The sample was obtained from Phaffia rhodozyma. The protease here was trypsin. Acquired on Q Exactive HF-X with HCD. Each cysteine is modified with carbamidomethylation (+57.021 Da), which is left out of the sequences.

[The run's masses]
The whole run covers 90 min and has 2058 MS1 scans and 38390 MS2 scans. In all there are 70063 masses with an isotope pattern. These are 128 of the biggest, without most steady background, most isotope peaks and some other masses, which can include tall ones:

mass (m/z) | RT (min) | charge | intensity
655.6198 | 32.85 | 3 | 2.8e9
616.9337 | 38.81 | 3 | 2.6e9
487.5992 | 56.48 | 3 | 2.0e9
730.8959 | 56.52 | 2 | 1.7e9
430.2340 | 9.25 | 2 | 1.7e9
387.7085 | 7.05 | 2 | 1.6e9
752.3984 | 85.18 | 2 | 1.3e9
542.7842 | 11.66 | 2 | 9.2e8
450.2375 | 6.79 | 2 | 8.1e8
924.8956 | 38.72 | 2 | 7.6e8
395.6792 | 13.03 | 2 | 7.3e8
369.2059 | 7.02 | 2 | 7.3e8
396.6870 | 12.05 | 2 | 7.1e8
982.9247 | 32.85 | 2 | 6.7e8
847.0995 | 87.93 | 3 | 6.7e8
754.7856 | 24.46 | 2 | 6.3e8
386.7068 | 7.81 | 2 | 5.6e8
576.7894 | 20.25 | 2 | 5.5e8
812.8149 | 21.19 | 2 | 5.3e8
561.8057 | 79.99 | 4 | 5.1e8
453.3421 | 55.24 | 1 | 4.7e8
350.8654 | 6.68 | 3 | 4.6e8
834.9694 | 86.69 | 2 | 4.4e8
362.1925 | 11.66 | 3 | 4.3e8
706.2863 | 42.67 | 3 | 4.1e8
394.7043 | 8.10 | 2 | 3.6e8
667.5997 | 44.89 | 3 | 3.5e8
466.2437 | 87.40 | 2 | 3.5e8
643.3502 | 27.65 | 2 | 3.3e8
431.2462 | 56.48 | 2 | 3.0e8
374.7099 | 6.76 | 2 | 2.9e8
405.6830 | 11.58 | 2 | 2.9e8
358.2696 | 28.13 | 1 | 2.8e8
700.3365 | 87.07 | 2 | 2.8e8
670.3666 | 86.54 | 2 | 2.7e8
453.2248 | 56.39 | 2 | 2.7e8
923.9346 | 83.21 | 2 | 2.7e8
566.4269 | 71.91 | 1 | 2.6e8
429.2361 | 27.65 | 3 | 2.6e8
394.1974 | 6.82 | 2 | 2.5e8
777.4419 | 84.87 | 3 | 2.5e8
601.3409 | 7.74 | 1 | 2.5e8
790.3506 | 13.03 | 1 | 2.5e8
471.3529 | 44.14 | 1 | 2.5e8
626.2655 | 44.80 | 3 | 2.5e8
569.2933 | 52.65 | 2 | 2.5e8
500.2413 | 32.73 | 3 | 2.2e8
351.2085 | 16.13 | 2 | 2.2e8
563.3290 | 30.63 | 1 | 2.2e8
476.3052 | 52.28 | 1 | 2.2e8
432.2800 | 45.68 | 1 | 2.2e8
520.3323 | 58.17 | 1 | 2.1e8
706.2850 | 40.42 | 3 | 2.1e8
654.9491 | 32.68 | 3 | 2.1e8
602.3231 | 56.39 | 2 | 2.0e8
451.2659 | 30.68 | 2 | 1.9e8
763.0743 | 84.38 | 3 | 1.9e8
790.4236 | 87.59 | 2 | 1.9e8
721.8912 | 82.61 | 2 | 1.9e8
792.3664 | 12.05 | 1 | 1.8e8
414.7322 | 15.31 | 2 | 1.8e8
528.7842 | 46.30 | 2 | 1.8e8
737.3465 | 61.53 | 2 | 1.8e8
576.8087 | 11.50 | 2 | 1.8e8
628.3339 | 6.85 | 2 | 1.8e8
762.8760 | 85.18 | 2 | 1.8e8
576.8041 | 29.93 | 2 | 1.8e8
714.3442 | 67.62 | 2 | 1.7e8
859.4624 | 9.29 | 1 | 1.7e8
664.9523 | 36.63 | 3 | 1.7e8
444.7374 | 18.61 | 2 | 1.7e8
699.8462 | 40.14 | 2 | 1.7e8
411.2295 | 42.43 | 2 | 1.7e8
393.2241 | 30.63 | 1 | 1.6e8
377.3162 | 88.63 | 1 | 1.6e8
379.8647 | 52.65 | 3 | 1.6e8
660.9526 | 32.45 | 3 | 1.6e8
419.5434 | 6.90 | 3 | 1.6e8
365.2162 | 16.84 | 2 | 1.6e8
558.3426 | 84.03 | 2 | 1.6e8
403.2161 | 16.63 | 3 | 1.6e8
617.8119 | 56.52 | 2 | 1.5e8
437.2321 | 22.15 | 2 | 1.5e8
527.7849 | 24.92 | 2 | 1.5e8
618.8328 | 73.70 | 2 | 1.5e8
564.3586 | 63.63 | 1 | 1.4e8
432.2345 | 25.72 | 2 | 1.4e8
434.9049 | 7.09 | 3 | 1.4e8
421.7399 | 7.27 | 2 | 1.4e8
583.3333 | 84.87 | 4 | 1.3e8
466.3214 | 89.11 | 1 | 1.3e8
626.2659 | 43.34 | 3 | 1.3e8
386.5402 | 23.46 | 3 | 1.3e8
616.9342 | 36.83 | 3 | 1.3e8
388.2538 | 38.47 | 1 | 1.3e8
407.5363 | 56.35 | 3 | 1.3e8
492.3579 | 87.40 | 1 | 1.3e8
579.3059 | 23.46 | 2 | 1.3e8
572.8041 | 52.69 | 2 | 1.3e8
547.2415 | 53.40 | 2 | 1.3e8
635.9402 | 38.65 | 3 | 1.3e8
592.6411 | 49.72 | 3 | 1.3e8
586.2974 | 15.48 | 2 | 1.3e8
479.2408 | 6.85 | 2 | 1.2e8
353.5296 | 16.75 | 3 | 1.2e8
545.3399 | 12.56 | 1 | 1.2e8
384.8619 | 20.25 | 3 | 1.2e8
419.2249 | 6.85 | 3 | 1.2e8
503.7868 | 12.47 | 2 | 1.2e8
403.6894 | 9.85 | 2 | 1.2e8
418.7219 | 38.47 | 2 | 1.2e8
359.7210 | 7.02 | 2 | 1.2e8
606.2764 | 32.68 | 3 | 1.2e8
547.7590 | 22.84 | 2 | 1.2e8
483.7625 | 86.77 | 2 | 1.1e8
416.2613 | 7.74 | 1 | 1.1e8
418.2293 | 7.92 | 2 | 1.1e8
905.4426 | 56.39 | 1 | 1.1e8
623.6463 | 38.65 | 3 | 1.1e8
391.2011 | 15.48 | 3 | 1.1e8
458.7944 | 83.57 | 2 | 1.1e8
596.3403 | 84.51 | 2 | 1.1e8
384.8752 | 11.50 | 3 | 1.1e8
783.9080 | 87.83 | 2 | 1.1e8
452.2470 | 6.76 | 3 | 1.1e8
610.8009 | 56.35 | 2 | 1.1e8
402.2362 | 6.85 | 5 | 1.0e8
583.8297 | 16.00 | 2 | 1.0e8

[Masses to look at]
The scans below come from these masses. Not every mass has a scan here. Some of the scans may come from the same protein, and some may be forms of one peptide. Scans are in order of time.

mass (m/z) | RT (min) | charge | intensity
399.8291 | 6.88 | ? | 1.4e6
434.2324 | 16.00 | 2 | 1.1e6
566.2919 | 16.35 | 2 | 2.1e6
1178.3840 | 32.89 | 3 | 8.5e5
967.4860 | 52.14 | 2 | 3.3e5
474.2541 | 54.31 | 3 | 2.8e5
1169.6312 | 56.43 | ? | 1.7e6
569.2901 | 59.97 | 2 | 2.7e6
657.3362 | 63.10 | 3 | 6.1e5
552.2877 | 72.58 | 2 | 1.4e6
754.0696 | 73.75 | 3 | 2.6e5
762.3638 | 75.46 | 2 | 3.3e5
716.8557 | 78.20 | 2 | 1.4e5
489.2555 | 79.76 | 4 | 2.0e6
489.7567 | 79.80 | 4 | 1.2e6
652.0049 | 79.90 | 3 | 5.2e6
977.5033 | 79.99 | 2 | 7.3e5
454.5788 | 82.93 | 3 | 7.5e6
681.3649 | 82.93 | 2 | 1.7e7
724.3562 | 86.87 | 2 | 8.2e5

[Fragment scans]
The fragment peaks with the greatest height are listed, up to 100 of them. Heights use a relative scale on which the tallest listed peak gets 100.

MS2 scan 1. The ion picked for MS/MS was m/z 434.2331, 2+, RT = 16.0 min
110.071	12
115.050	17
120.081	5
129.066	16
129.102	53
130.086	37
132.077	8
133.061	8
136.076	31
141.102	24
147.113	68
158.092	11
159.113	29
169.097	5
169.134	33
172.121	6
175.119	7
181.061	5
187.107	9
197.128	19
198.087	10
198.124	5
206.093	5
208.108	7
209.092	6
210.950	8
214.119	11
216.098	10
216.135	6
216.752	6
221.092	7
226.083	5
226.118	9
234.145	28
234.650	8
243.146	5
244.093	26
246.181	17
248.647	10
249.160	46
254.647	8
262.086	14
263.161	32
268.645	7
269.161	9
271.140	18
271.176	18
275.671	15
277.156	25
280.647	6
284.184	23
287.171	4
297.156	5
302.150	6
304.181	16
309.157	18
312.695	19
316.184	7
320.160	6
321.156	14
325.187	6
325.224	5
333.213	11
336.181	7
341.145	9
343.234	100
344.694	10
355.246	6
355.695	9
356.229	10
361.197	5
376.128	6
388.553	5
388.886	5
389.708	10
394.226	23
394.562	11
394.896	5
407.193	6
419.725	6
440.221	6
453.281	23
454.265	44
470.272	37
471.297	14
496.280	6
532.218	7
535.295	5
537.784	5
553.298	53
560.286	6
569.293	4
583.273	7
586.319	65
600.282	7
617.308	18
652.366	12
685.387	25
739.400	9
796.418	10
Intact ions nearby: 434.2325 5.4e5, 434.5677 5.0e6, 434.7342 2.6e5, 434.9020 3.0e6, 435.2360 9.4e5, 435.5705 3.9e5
Best hit: AGSVGYVSK
How sure: 0.99
Also possible: nothing close
Protein: ATP-citrate synthase (ACL1, A0A0K0NLA0, Phaffia rhodozyma)
Peaks accounted for: 147.113 y1, 234.145 y2, 333.213 y3, 496.280 y4, 553.298 y5, 277.156 y5^2, 652.366 y6, 739.400 y7, 796.418 y8, 129.066 b2, 216.098 b3, 129.102 y1-18, 130.086 y1-17, 216.135 y2-18, 316.184 y3-17, 361.197 y7-18^2, 389.708 y8-18^2, 198.087 b3-18, 297.156 b4-18, 320.160 VGY internal, 407.193 SVGY internal, 136.076 imm Y

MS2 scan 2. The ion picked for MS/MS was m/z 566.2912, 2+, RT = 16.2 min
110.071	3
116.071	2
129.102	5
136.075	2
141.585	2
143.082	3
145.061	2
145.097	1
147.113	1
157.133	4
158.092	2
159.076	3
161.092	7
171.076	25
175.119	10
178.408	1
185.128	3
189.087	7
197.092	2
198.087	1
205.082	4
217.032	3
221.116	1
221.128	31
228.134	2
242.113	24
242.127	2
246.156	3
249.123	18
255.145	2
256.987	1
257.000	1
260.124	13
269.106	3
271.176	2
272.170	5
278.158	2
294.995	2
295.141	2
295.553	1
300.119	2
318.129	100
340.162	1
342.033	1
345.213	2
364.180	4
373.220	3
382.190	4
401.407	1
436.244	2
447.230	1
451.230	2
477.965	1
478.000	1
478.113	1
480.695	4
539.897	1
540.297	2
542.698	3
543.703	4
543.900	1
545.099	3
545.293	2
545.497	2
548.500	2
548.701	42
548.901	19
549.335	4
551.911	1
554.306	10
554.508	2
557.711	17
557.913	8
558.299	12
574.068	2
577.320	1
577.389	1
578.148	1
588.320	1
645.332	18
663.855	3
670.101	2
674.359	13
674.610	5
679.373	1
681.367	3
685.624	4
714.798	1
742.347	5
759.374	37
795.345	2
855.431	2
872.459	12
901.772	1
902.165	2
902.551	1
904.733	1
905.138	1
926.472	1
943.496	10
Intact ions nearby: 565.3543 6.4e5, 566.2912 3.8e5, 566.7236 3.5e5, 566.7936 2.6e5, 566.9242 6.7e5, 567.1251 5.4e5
Best hit: TSALNSGQTPR
How sure: 0.99
Also possible: nothing close
Protein: ATP-citrate synthase (ACL1, A0A0K0NLA0, Phaffia rhodozyma)
Peaks accounted for: 175.119 y1, 272.170 y2, 373.220 y3, 558.299 y5, 645.332 y6, 872.459 y8, 943.496 y9, 189.087 b2, 260.124 b3, 158.092 y1-17, 255.145 y2-17, 855.431 y8-17, 926.472 y9-17, 171.076 b2-18, 242.113 b3-18, 161.092 a2

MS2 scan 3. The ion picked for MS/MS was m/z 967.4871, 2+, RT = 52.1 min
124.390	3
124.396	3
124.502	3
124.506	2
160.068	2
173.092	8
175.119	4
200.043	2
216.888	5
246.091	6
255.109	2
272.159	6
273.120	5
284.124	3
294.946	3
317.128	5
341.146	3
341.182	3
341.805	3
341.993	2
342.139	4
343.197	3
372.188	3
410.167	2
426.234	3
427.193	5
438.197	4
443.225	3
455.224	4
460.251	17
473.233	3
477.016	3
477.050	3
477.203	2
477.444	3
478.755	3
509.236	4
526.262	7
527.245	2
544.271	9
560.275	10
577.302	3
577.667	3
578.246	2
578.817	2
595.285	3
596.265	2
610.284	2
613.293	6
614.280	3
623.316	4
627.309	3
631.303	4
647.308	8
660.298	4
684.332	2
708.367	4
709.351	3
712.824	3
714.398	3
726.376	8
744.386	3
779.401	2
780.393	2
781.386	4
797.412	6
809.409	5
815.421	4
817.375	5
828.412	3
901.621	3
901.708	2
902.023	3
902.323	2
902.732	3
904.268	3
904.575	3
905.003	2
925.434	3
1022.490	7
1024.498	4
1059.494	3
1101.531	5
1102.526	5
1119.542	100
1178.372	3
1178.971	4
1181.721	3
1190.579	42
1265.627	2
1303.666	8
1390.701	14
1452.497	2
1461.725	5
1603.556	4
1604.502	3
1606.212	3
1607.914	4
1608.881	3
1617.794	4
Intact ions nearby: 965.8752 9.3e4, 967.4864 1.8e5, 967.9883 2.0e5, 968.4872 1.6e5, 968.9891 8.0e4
Best hit: TAVSNASIAPPGSSAYPSTR
How sure: 0.99
Also possible: nothing close
Protein: Sds3-like (A0A0F7SH68, Phaffia rhodozyma)
Peaks accounted for: 175.119 y1, 460.251 y4, 623.316 y5, 781.386 y7, 925.434 y9, 1022.490 y10, 1119.542 y11, 560.275 y11^2, 1190.579 y12, 1303.666 y13, 1390.701 y14, 1461.725 y15, 173.092 b2, 272.159 b3, 473.233 b5, 544.271 b6, 631.303 b7, 744.386 b8, 815.421 b9, 443.225 y4-17, 1101.531 y11-18, 1102.526 y11-17, 341.182 b4-18, 455.224 b5-18, 526.262 b6-18, 527.245 b6-17, 613.293 b7-18, 614.280 b7-17, 726.376 b8-18, 797.412 b9-18, 255.109 SNA-18 internal, 273.120 SNA internal, 343.197 ASIA internal, 372.188 AVSN internal

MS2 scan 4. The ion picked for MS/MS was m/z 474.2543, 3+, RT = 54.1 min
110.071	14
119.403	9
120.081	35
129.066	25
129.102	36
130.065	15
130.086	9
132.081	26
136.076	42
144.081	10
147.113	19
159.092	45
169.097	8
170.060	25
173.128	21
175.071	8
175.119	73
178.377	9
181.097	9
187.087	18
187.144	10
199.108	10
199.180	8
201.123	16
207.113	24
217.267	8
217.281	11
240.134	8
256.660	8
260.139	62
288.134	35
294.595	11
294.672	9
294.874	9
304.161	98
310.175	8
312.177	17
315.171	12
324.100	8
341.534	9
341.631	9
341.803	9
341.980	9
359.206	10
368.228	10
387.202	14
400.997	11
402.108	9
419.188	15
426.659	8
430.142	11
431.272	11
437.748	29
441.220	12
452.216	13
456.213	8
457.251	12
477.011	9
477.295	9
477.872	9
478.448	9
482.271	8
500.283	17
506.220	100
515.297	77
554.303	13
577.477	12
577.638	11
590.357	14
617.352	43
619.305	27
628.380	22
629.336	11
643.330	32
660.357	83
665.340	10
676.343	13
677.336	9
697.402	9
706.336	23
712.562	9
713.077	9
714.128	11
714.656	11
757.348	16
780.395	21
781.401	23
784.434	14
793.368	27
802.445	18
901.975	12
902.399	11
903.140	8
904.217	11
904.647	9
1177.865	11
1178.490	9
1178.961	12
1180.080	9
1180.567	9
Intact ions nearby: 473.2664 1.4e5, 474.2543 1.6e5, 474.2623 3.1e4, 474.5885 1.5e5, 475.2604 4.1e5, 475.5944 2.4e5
Best hit: KPAAFISSISDER
How sure: 0.99
Also possible: nothing close
Protein: ATP-citrate synthase (ACL1, A0A0K0NLA0, Phaffia rhodozyma)
Peaks accounted for: 175.119 y1, 304.161 y2, 419.188 y3, 506.220 y4, 619.305 y5, 706.336 y6, 793.368 y7, 368.228 b4, 515.297 b5, 628.380 b6, 802.445 b8, 697.402 b7-18, 784.434 b8-18, 240.134 PAA internal, 387.202 PAAF internal, 500.283 PAAFI internal, 120.081 imm F

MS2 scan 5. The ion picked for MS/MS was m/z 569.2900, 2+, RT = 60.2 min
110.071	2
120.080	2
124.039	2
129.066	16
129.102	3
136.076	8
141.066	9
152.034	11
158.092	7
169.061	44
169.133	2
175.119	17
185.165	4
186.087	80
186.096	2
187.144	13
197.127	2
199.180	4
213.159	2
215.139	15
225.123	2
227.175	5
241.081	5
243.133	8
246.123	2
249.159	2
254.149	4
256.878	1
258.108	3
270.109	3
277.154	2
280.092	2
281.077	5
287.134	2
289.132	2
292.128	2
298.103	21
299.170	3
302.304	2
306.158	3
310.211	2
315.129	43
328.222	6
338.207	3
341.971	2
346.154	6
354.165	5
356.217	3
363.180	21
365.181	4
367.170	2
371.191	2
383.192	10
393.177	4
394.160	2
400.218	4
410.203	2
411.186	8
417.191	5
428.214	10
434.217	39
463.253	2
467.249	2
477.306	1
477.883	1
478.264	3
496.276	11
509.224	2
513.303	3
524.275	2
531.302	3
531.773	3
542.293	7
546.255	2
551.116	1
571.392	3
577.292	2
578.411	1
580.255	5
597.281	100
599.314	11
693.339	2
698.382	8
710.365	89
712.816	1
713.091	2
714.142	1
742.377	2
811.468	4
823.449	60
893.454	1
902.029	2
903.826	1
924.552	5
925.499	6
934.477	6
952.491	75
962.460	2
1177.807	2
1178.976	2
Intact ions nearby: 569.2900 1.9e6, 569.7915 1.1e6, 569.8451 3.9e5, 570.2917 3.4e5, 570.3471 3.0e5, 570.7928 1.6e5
Best hit: GQELLYAGMR
How sure: 0.99
Also possible: nothing close
Protein: ATP-citrate synthase (ACL1, A0A0K0NLA0, Phaffia rhodozyma)
Peaks accounted for: 175.119 y1, 306.158 y2, 363.180 y3, 434.217 y4, 597.281 y5, 710.365 y6, 823.449 y7, 952.491 y8, 186.087 b2, 315.129 b3, 428.214 b4, 289.132 y2-17, 346.154 y3-17, 417.191 y4-17, 580.255 y5-17, 693.339 y6-17, 934.477 y8-18, 531.773 y9-18^2, 169.061 b2-17, 298.103 b3-17, 410.203 b4-18, 411.186 b4-17, 524.275 b5-17, 158.092 a2, 287.134 a3, 400.218 a4, 129.066 AG internal, 199.180 LL-28 internal, 225.123 EL-18 internal, 227.175 LL internal, 243.133 EL internal, 249.159 LY-28 internal, 258.108 QE internal, 277.154 LY internal, 292.128 YAG internal, 338.207 ELL-18 internal, 356.217 ELL internal, 371.191 QEL internal, 136.076 imm Y
Apparently also in the isolation window: TIILVGPPGSGK (2+, m/z 569.85): 215.139 b2, 328.222 b3, 542.293 y6, 599.314 y7, 698.382 y8, 811.468 y9, 924.552 y10

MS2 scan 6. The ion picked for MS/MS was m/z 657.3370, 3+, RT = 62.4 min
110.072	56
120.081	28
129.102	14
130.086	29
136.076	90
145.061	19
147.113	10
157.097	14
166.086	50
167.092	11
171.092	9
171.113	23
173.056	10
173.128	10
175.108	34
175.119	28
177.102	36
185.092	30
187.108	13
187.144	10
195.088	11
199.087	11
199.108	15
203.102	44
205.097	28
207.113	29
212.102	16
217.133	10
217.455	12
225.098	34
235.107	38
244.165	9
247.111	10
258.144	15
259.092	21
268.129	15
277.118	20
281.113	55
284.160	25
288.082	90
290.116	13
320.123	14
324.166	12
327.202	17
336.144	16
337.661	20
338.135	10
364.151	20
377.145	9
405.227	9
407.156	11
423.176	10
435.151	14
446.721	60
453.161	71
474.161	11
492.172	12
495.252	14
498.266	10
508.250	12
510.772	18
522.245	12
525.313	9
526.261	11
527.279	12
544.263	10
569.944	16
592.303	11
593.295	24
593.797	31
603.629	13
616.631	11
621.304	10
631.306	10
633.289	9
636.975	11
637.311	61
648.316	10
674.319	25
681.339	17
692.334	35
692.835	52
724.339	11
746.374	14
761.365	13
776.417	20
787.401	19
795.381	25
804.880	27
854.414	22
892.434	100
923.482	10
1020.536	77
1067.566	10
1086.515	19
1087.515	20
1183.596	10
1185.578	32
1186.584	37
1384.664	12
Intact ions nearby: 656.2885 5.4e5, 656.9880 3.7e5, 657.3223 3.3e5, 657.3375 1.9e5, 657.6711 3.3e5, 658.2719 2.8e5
Best hit: TPSVAAM(ox)IYPFGGHHIQK
How sure: 0.99
Also possible: nothing close
Protein: ATP-citrate synthase (ACL1, A0A0K0NLA0, Phaffia rhodozyma)
Peaks accounted for: 147.113 y1, 525.313 y4, 776.417 y7, 923.482 y8, 1020.536 y9, 510.772 y9^2, 1183.596 y10, 592.303 y10^2, 199.108 b2, 527.279 b6, 674.319 b7, 787.401 b8, 129.102 y1-18, 130.086 y1-17, 268.129 b3-18, 171.113 a2, 258.144 a3, 284.160 PSV internal, 290.116 AAM(ox) internal, 633.289 PFGGHH internal, 110.072 imm H, 120.081 imm F, 136.076 imm Y

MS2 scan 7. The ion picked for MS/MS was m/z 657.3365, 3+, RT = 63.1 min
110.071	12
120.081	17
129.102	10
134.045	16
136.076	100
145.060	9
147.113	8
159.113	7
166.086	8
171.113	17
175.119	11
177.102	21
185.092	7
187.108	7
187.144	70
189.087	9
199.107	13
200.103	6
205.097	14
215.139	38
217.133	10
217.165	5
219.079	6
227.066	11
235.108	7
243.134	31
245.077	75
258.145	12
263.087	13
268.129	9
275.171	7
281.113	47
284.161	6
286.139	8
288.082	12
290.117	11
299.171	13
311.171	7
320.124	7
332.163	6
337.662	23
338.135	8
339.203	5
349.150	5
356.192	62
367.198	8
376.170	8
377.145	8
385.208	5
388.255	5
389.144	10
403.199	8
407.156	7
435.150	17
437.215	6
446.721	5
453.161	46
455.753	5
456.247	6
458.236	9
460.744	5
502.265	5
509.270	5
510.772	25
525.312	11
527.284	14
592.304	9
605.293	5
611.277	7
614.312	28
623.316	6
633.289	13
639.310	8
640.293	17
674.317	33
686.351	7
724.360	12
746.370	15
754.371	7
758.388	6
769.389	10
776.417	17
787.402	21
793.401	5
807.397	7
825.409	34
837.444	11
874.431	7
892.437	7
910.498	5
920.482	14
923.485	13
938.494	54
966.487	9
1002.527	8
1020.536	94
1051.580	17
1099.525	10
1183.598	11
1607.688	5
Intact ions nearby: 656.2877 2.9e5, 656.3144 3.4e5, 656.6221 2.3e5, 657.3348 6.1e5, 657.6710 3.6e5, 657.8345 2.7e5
The same precursor as scan 6. Shared peaks include that scan's y1, y4, y7, y8, y9, y9^2, y10 and y10^2.
Best hit: TPSVAAM(ox)IYPFGGHHIQK
How sure: 0.99
Also possible: nothing close
Protein: ATP-citrate synthase (ACL1, A0A0K0NLA0, Phaffia rhodozyma)
Peaks accounted for: 147.113 y1, 275.171 y2, 388.255 y3, 525.312 y4, 776.417 y7, 923.485 y8, 1020.536 y9, 510.772 y9^2, 1183.598 y10, 592.304 y10^2, 793.401 y14^2, 199.107 b2, 286.139 b3, 385.208 b4, 456.247 b5, 527.284 b6, 674.317 b7, 787.402 b8, 129.102 y1-18, 268.129 b3-18, 367.198 b4-18, 509.270 b6-18, 769.389 b8-18, 171.113 a2, 258.145 a3, 284.161 PSV internal, 290.117 AAM(ox) internal, 332.163 AM(ox)I internal, 403.199 AAM(ox)I internal, 633.289 PFGGHH internal, 110.071 imm H, 120.081 imm F, 136.076 imm Y

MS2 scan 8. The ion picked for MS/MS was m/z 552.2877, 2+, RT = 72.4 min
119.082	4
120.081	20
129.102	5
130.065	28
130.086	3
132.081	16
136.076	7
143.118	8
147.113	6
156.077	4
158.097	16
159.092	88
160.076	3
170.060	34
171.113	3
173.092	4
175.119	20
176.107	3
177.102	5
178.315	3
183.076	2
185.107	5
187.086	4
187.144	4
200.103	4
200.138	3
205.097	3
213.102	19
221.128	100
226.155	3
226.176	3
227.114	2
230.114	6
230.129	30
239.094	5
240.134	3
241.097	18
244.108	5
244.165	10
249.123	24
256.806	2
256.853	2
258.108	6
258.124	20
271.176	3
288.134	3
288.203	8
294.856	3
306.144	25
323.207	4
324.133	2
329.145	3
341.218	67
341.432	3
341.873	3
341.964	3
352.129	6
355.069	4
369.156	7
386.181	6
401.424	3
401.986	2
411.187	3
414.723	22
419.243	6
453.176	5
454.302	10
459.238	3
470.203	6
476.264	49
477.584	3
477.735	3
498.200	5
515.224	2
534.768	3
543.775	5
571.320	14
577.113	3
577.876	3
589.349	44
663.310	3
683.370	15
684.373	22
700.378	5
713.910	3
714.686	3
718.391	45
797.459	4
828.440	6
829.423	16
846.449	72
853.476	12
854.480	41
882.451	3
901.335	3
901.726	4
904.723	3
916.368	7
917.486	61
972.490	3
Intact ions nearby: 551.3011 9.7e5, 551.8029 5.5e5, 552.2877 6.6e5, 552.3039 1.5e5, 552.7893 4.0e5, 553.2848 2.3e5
Best hit: WAQELGMIR
How sure: 0.99
Also possible: nothing close
Protein: ATP-citrate synthase (ACL1, A0A0K0NLA0, Phaffia rhodozyma)
Peaks accounted for: 175.119 y1, 288.203 y2, 419.243 y3, 476.264 y4, 589.349 y5, 718.391 y6, 846.449 y7, 917.486 y8, 258.124 b2, 386.181 b3, 515.224 b4, 271.176 y2-17, 700.378 y6-18, 828.440 y7-18, 829.423 y7-17, 414.723 y7-18^2, 369.156 b3-17, 498.200 b4-17, 230.129 a2, 543.775 precursor-17^2, 143.118 LG-28 internal, 171.113 LG internal, 200.103 AQ internal, 230.114 QE-28 internal, 258.108 QE internal, 329.145 AQE internal, 159.092 imm W
Apparently also in the isolation window: TFGIGGDLPPK (2+, m/z 551.30): 147.113 y1, 244.165 y2, 249.123 b2, 306.144 b3, 341.218 y3, 454.302 y4, 683.370 y7, 853.476 y9

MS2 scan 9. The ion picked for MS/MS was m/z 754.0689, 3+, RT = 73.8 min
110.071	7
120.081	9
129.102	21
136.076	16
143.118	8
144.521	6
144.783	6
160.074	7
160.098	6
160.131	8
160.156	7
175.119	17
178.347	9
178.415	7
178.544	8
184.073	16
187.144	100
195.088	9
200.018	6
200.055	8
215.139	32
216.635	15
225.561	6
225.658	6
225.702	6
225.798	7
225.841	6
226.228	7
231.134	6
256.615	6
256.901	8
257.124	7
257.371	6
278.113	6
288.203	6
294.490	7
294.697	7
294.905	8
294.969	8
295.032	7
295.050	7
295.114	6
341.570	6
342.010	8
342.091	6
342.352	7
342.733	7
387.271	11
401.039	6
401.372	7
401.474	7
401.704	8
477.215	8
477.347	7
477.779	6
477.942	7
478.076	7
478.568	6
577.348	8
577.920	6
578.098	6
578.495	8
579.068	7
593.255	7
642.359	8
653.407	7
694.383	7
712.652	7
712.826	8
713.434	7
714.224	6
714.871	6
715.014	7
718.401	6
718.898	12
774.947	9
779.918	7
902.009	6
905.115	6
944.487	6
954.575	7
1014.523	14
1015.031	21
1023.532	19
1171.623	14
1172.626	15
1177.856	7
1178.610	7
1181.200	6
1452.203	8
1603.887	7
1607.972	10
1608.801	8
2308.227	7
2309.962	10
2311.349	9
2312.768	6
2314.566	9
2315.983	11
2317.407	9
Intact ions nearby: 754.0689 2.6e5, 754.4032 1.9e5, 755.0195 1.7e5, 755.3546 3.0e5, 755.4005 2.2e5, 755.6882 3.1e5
Best hit: unknown

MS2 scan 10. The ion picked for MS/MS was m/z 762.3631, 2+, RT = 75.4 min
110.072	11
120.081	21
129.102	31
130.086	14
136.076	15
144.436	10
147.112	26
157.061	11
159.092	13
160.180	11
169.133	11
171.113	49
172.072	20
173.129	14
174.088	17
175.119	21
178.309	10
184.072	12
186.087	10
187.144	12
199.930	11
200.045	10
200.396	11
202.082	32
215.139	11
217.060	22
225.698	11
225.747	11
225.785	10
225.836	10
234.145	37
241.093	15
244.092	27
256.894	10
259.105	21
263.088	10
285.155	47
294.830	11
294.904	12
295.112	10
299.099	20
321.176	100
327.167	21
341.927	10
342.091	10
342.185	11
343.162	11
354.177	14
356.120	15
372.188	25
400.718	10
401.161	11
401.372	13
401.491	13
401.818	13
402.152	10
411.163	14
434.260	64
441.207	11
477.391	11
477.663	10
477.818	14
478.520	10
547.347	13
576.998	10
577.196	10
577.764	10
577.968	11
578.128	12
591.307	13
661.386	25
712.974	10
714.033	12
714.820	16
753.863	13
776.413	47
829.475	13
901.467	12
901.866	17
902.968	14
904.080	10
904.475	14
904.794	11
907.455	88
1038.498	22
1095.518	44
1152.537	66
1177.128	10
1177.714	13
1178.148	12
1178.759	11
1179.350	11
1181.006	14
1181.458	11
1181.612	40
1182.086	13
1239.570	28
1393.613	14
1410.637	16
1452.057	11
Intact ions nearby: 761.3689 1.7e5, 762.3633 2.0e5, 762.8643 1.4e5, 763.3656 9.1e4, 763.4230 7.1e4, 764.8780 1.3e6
Best hit: IGNSGGMMDNILSSK
How sure: 0.99
Also possible: nothing close
Protein: ATP-citrate synthase (ACL1, A0A0K0NLA0, Phaffia rhodozyma)
Peaks accounted for: 147.112 y1, 234.145 y2, 321.176 y3, 434.260 y4, 547.347 y5, 661.386 y6, 776.413 y7, 907.455 y8, 1038.498 y9, 1095.518 y10, 1152.537 y11, 1239.570 y12, 1410.637 y14, 171.113 b2, 285.155 b3, 372.188 b4, 129.102 y1-18, 130.086 y1-17, 1393.613 y14-17, 354.177 b4-18, 172.072 GN internal, 174.088 NS-28 internal, 184.072 NS-18 internal, 202.082 NS internal, 241.093 GNS-18 internal, 259.105 GNS internal, 263.088 MM internal, 343.162 DNI internal

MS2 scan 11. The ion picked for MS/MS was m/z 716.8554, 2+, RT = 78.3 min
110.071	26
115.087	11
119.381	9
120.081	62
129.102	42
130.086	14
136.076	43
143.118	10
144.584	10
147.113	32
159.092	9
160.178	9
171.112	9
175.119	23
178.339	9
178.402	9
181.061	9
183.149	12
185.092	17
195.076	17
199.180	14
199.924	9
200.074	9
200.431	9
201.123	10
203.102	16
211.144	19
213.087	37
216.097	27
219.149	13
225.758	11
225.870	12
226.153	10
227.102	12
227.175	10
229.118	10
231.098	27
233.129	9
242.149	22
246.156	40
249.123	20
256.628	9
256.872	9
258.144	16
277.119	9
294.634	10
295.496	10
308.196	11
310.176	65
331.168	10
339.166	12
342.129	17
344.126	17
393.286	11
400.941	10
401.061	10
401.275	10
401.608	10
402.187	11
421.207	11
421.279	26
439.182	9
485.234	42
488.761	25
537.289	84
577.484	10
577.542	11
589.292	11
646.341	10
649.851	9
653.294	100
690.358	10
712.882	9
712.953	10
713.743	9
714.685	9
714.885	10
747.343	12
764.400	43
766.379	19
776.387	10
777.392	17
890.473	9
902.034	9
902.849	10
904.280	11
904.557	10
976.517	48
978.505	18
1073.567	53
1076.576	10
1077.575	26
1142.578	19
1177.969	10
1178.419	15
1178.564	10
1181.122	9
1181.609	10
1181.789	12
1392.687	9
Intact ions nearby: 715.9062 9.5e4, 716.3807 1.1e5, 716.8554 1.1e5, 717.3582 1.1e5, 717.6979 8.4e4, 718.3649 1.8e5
Best hit: ETEPPLIPMDYK
How sure: 0.99
Also possible: nothing close
Protein: ATP-citrate synthase (ACL1, A0A0K0NLA0, Phaffia rhodozyma)
Peaks accounted for: 147.113 y1, 310.176 y2, 653.294 y5, 766.379 y6, 976.517 y8, 488.761 y8^2, 1073.567 y9, 537.289 y9^2, 231.098 b2, 129.102 y1-18, 130.086 y1-17, 213.087 b2-18, 342.129 b3-18, 439.182 b4-18, 203.102 a2, 308.196 PPL internal, 344.126 PMD internal, 421.279 PPLI internal, 136.076 imm Y

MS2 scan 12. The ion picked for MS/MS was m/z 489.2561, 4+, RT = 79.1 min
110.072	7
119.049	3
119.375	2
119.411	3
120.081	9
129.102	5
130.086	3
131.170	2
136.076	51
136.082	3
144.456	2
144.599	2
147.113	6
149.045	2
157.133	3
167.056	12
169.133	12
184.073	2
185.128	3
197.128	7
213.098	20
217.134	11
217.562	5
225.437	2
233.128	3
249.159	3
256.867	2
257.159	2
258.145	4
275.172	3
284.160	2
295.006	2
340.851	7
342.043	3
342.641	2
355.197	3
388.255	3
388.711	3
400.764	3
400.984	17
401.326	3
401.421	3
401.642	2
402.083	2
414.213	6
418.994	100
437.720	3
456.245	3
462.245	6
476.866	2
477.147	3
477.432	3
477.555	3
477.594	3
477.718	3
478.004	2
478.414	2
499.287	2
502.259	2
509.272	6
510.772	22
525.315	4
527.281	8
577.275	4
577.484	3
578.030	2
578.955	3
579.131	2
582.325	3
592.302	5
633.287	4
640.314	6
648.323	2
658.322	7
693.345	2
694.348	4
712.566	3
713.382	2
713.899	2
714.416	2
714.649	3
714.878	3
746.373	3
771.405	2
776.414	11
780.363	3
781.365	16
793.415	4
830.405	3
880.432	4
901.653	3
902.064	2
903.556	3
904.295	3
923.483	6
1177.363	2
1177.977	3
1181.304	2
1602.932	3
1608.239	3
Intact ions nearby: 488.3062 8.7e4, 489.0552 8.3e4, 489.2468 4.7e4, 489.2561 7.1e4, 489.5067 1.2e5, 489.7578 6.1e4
Relative to scan 7, the neutral mass is about 15.99 Da lighter. Shared peaks include scan 7's y1, y2, y3, y4, y7, y8, y9^2 and y10^2. Shifted by that mass: that scan's b7 to 658.322, b8 to 771.405.
Best hit: TPSVAAMIYPFGGHHIQK
How sure: 0.99
Also possible: nothing close
Protein: ATP-citrate synthase (ACL1, A0A0K0NLA0, Phaffia rhodozyma)
Peaks accounted for: 147.113 y1, 275.172 y2, 388.255 y3, 525.315 y4, 776.414 y7, 388.711 y7^2, 923.483 y8, 462.245 y8^2, 510.772 y9^2, 340.851 y9^3, 592.302 y10^2, 456.245 b5, 527.281 b6, 658.322 b7, 771.405 b8, 129.102 y1-18, 130.086 y1-17, 257.159 y2-18, 502.259 y9-17^2, 509.272 b6-18, 640.314 b7-18, 258.145 a3, 499.287 a6, 284.160 PSV internal, 355.197 PSVA internal, 633.287 PFGGHH internal, 110.072 imm H, 120.081 imm F, 136.076 imm Y

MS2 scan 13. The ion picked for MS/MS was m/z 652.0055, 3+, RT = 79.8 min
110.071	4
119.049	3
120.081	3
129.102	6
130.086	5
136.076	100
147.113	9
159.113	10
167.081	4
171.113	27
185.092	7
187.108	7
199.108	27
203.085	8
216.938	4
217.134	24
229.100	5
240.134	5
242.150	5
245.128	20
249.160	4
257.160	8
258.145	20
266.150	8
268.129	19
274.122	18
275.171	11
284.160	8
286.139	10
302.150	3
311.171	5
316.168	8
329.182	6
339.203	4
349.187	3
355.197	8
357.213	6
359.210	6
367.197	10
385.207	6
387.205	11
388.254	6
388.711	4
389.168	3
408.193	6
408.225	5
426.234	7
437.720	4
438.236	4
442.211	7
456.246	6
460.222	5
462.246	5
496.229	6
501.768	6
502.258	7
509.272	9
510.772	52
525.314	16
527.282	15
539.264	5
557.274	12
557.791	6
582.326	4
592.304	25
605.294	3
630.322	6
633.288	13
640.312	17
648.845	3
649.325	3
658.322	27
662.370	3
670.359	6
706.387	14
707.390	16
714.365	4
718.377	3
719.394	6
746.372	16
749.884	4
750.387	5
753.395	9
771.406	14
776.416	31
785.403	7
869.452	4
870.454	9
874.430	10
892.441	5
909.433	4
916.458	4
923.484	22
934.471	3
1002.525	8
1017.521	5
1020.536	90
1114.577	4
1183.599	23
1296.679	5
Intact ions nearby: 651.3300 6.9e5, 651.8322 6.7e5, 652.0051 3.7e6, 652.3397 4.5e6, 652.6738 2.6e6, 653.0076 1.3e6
The same neutral mass as scan 12, in a different charge state. Shared peaks include that scan's y3, y4, y7, y7^2, y8, y8^2, y9^2 and y10^2.
Best hit: TPSVAAMIYPFGGHHIQK
How sure: 0.99
Also possible: nothing close
Protein: ATP-citrate synthase (ACL1, A0A0K0NLA0, Phaffia rhodozyma)
Peaks accounted for: 147.113 y1, 275.171 y2, 388.254 y3, 525.314 y4, 662.370 y5, 719.394 y6, 776.416 y7, 388.711 y7^2, 923.484 y8, 462.246 y8^2, 1020.536 y9, 510.772 y9^2, 1183.599 y10, 592.304 y10^2, 1296.679 y11, 648.845 y11^2, 714.365 y12^2, 749.884 y13^2, 785.403 y14^2, 199.108 b2, 286.139 b3, 385.207 b4, 456.246 b5, 527.282 b6, 658.322 b7, 771.406 b8, 934.471 b9, 129.102 y1-18, 130.086 y1-17, 257.160 y2-18, 502.258 y9-17^2, 869.452 y16-18^2, 268.129 b3-18, 367.197 b4-18, 438.236 b5-18, 509.272 b6-18, 640.312 b7-18, 753.395 b8-18, 916.458 b9-18, 171.113 a2, 258.145 a3, 357.213 a4, 159.113 SV-28 internal, 167.081 PS-18 internal, 185.092 PS internal, 187.108 SV internal, 203.085 AM internal, 217.134 PF-28 internal, 242.150 IQ internal, 245.128 PF internal, 266.150 PSV-18 internal, 274.122 AAM internal, 284.160 PSV internal, 302.150 PFG internal, 316.168 AMI internal, 329.182 SVAA internal, 355.197 PSVA internal, 387.205 AAMI internal, 389.168 GGHH internal, 408.193 MIY internal, 426.234 PSVAA internal, 496.229 PFGGH internal, 557.274 PSVAAM internal, 633.288 PFGGHH internal, 110.071 imm H, 120.081 imm F, 136.076 imm Y, 750.387 y13^2 M+1

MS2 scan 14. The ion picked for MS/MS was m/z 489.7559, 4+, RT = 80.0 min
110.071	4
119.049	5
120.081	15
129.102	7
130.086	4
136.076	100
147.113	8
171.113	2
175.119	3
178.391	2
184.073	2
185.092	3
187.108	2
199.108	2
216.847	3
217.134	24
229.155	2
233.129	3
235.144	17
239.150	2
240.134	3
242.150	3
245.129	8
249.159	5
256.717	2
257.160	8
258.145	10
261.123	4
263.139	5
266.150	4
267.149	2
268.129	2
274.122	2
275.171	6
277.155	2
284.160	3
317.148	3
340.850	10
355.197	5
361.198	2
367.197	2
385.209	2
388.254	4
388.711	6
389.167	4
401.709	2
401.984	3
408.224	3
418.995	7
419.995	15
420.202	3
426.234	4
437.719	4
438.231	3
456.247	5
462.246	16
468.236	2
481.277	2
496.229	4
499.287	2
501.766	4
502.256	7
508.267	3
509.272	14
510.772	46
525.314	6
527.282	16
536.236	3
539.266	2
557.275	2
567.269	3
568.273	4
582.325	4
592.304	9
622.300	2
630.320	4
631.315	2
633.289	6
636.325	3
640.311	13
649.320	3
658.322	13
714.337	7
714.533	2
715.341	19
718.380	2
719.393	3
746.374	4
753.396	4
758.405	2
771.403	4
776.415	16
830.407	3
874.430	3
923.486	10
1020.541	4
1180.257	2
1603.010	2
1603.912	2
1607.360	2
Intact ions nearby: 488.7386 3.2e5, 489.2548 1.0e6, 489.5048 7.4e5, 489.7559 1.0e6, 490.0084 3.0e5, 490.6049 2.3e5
Best hit: TPSVAAMIYPFGGHHIQK isolated at M+2
How sure: 0.99
Also possible: nothing close
Protein: ATP-citrate synthase (ACL1, A0A0K0NLA0, Phaffia rhodozyma)
Peaks accounted for: 147.113 y1, 275.171 y2, 388.254 y3, 525.314 y4, 719.393 y6, 776.415 y7, 388.711 y7^2, 923.486 y8, 462.246 y8^2, 1020.541 y9, 510.772 y9^2, 340.850 y9^3, 592.304 y10^2, 199.108 b2, 385.209 b4, 456.247 b5, 527.282 b6, 658.322 b7, 771.403 b8, 129.102 y1-18, 130.086 y1-17, 257.160 y2-18, 502.256 y9-17^2, 268.129 b3-18, 367.197 b4-18, 438.231 b5-18, 509.272 b6-18, 640.311 b7-18, 753.396 b8-18, 171.113 a2, 258.145 a3, 499.287 a6, 185.092 PS internal, 187.108 SV internal, 217.134 PF-28 internal, 233.129 YP-28 internal, 242.150 IQ internal, 245.129 PF internal, 249.159 IY-28 internal, 261.123 YP internal, 266.150 PSV-18 internal, 274.122 AAM internal, 277.155 IY internal, 284.160 PSV internal, 355.197 PSVA internal, 389.167 GGHH internal, 426.234 PSVAA internal, 496.229 PFGGH internal, 557.275 PSVAAM internal, 633.289 PFGGHH internal, 110.071 imm H, 120.081 imm F, 136.076 imm Y

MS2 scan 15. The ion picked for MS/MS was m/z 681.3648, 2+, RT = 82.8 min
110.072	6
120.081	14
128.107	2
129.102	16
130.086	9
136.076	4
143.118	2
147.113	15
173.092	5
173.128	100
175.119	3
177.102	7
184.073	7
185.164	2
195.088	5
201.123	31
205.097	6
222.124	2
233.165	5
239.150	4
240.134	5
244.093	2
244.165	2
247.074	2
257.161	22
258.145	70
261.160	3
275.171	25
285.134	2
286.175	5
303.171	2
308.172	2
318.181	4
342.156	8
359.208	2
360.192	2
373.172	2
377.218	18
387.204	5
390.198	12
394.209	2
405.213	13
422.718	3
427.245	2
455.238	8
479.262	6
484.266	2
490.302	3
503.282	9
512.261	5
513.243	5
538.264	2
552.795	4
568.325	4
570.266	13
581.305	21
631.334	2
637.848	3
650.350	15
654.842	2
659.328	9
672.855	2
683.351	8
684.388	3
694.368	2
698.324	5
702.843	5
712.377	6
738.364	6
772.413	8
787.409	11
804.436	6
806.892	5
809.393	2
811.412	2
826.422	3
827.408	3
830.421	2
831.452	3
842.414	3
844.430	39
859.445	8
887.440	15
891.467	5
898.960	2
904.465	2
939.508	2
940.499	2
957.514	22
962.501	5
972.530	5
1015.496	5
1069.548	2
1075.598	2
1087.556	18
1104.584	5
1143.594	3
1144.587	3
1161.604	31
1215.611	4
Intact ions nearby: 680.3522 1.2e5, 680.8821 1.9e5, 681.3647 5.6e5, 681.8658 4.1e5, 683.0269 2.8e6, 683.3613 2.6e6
Best hit: SIGFIGHFIDQK
How sure: 0.99
Also possible: nothing close
Protein: ATP-citrate synthase (ACL1, A0A0K0NLA0, Phaffia rhodozyma)
Peaks accounted for: 147.113 y1, 275.171 y2, 390.198 y3, 503.282 y4, 650.350 y5, 787.409 y6, 394.209 y6^2, 844.430 y7, 422.718 y7^2, 957.514 y8, 479.262 y8^2, 1104.584 y9, 552.795 y9^2, 1161.604 y10, 581.305 y10^2, 637.848 y11^2, 201.123 b2, 258.145 b3, 405.213 b4, 712.377 b7, 859.445 b8, 972.530 b9, 1087.556 b10, 1215.611 b11, 129.102 y1-18, 130.086 y1-17, 257.161 y2-18, 373.172 y3-17, 826.422 y7-18, 827.408 y7-17, 939.508 y8-18, 1143.594 y10-18, 1144.587 y10-17, 240.134 b3-18, 387.204 b4-18, 694.368 b7-18, 1069.548 b10-18, 173.128 a2, 377.218 a4, 831.452 a8, 672.855 precursor-17^2, 177.102 GF-28 internal, 195.088 GH internal, 205.097 GF internal, 233.165 FI-28 internal, 244.093 DQ internal, 261.160 FI internal, 285.134 HF internal, 308.172 IGH internal, 318.181 IGF internal, 342.156 GHF internal, 455.238 FIGH internal, 513.243 HFID internal, 110.072 imm H, 120.081 imm F

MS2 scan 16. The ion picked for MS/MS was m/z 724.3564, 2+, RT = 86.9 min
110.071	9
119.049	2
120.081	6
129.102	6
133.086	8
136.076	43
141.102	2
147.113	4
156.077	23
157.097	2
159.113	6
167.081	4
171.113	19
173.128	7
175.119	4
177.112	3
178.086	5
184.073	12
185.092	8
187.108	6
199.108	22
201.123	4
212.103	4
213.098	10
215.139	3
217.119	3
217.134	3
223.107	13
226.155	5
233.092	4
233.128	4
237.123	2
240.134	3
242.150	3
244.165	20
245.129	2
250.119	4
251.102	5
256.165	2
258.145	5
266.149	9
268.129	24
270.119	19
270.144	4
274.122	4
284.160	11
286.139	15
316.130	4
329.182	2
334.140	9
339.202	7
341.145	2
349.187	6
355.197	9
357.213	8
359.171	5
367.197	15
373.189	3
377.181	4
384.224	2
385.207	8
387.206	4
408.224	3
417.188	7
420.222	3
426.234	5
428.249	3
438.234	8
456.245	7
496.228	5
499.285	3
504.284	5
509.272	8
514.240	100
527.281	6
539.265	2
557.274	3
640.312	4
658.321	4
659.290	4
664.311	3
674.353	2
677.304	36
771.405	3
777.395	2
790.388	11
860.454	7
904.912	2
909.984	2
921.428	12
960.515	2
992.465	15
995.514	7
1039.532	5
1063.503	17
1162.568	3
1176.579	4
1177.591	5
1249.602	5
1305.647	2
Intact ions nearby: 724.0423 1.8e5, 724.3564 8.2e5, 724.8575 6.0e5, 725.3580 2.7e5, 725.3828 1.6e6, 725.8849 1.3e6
Compared with scan 13, the neutral mass is about 506.30 Da lighter. Shared peaks include scan 13's b2, b3, b4, b5, b6, b7 and b8. Shifted by that mass: that scan's y5 to 156.077 (y1 here), y6 to 213.098 (y2 here), y7 to 270.119 (y3 here), y8 to 417.188 (y4 here), y9 to 514.240 (y5 here).
Best hit: TPSVAAMIYPFGGH
How sure: 0.99
Also possible: nothing close
Protein: ATP-citrate synthase (ACL1, A0A0K0NLA0, Phaffia rhodozyma)
Peaks accounted for: 156.077 y1, 213.098 y2, 270.119 y3, 417.188 y4, 514.240 y5, 677.304 y6, 790.388 y7, 921.428 y8, 992.465 y9, 1063.503 y10, 1162.568 y11, 1249.602 y12, 199.108 b2, 286.139 b3, 385.207 b4, 456.245 b5, 527.281 b6, 658.321 b7, 771.405 b8, 268.129 b3-18, 367.197 b4-18, 438.234 b5-18, 509.272 b6-18, 640.312 b7-18, 171.113 a2, 258.145 a3, 357.213 a4, 428.249 a5, 499.285 a6, 157.097 PS-28 internal, 159.113 SV-28 internal, 167.081 PS-18 internal, 185.092 PS internal, 187.108 SV internal, 242.150 VAA internal, 245.129 MI internal, 266.149 PSV-18 internal, 274.122 AAM internal, 284.160 PSV internal, 329.182 SVAA internal, 355.197 PSVA internal, 359.171 PFGG internal, 373.189 VAAM internal, 387.206 AAMI internal, 426.234 PSVAA internal, 557.274 PSVAAM internal, 110.071 imm H, 120.081 imm F, 136.076 imm Y

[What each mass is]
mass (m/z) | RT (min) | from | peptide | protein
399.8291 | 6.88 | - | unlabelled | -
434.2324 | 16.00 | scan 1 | AGSVGYVSK | ACL1
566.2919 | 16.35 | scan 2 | TSALNSGQTPR | ACL1
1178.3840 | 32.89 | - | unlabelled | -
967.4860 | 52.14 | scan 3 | TAVSNASIAPPGSSAYPSTR | Sds3-like (A0A0F7SH68)
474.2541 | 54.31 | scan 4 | KPAAFISSISDER | ACL1
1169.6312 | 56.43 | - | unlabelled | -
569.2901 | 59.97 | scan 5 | GQELLYAGMR | ACL1
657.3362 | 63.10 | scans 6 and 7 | TPSVAAM(ox)IYPFGGHHIQK | ACL1
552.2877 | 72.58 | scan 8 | WAQELGMIR | ACL1
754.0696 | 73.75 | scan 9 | unlabelled | -
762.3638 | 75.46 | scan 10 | IGNSGGMMDNILSSK | ACL1
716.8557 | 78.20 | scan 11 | ETEPPLIPMDYK | ACL1
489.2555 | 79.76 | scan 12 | TPSVAAMIYPFGGHHIQK | ACL1
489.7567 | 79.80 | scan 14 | TPSVAAMIYPFGGHHIQK isolated at M+2 | ACL1
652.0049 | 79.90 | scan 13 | TPSVAAMIYPFGGHHIQK | ACL1
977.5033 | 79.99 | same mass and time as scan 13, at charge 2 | TPSVAAMIYPFGGHHIQK | ACL1
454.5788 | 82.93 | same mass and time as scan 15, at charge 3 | SIGFIGHFIDQK | ACL1
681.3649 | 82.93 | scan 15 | SIGFIGHFIDQK | ACL1
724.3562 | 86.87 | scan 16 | TPSVAAMIYPFGGH | ACL1

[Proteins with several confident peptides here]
- Scans 1, 2, 4, 5, 6, 7, 8, 10, 11, 12, 13, 14, 15 and 16: 10 peptides of ATP-citrate synthase (ACL1, A0A0K0NLA0, Phaffia rhodozyma). These scans cover residues 566-583, 679-693, 697-705, 858-901, 990-1000 and 1109-1120 of its 1150 residues.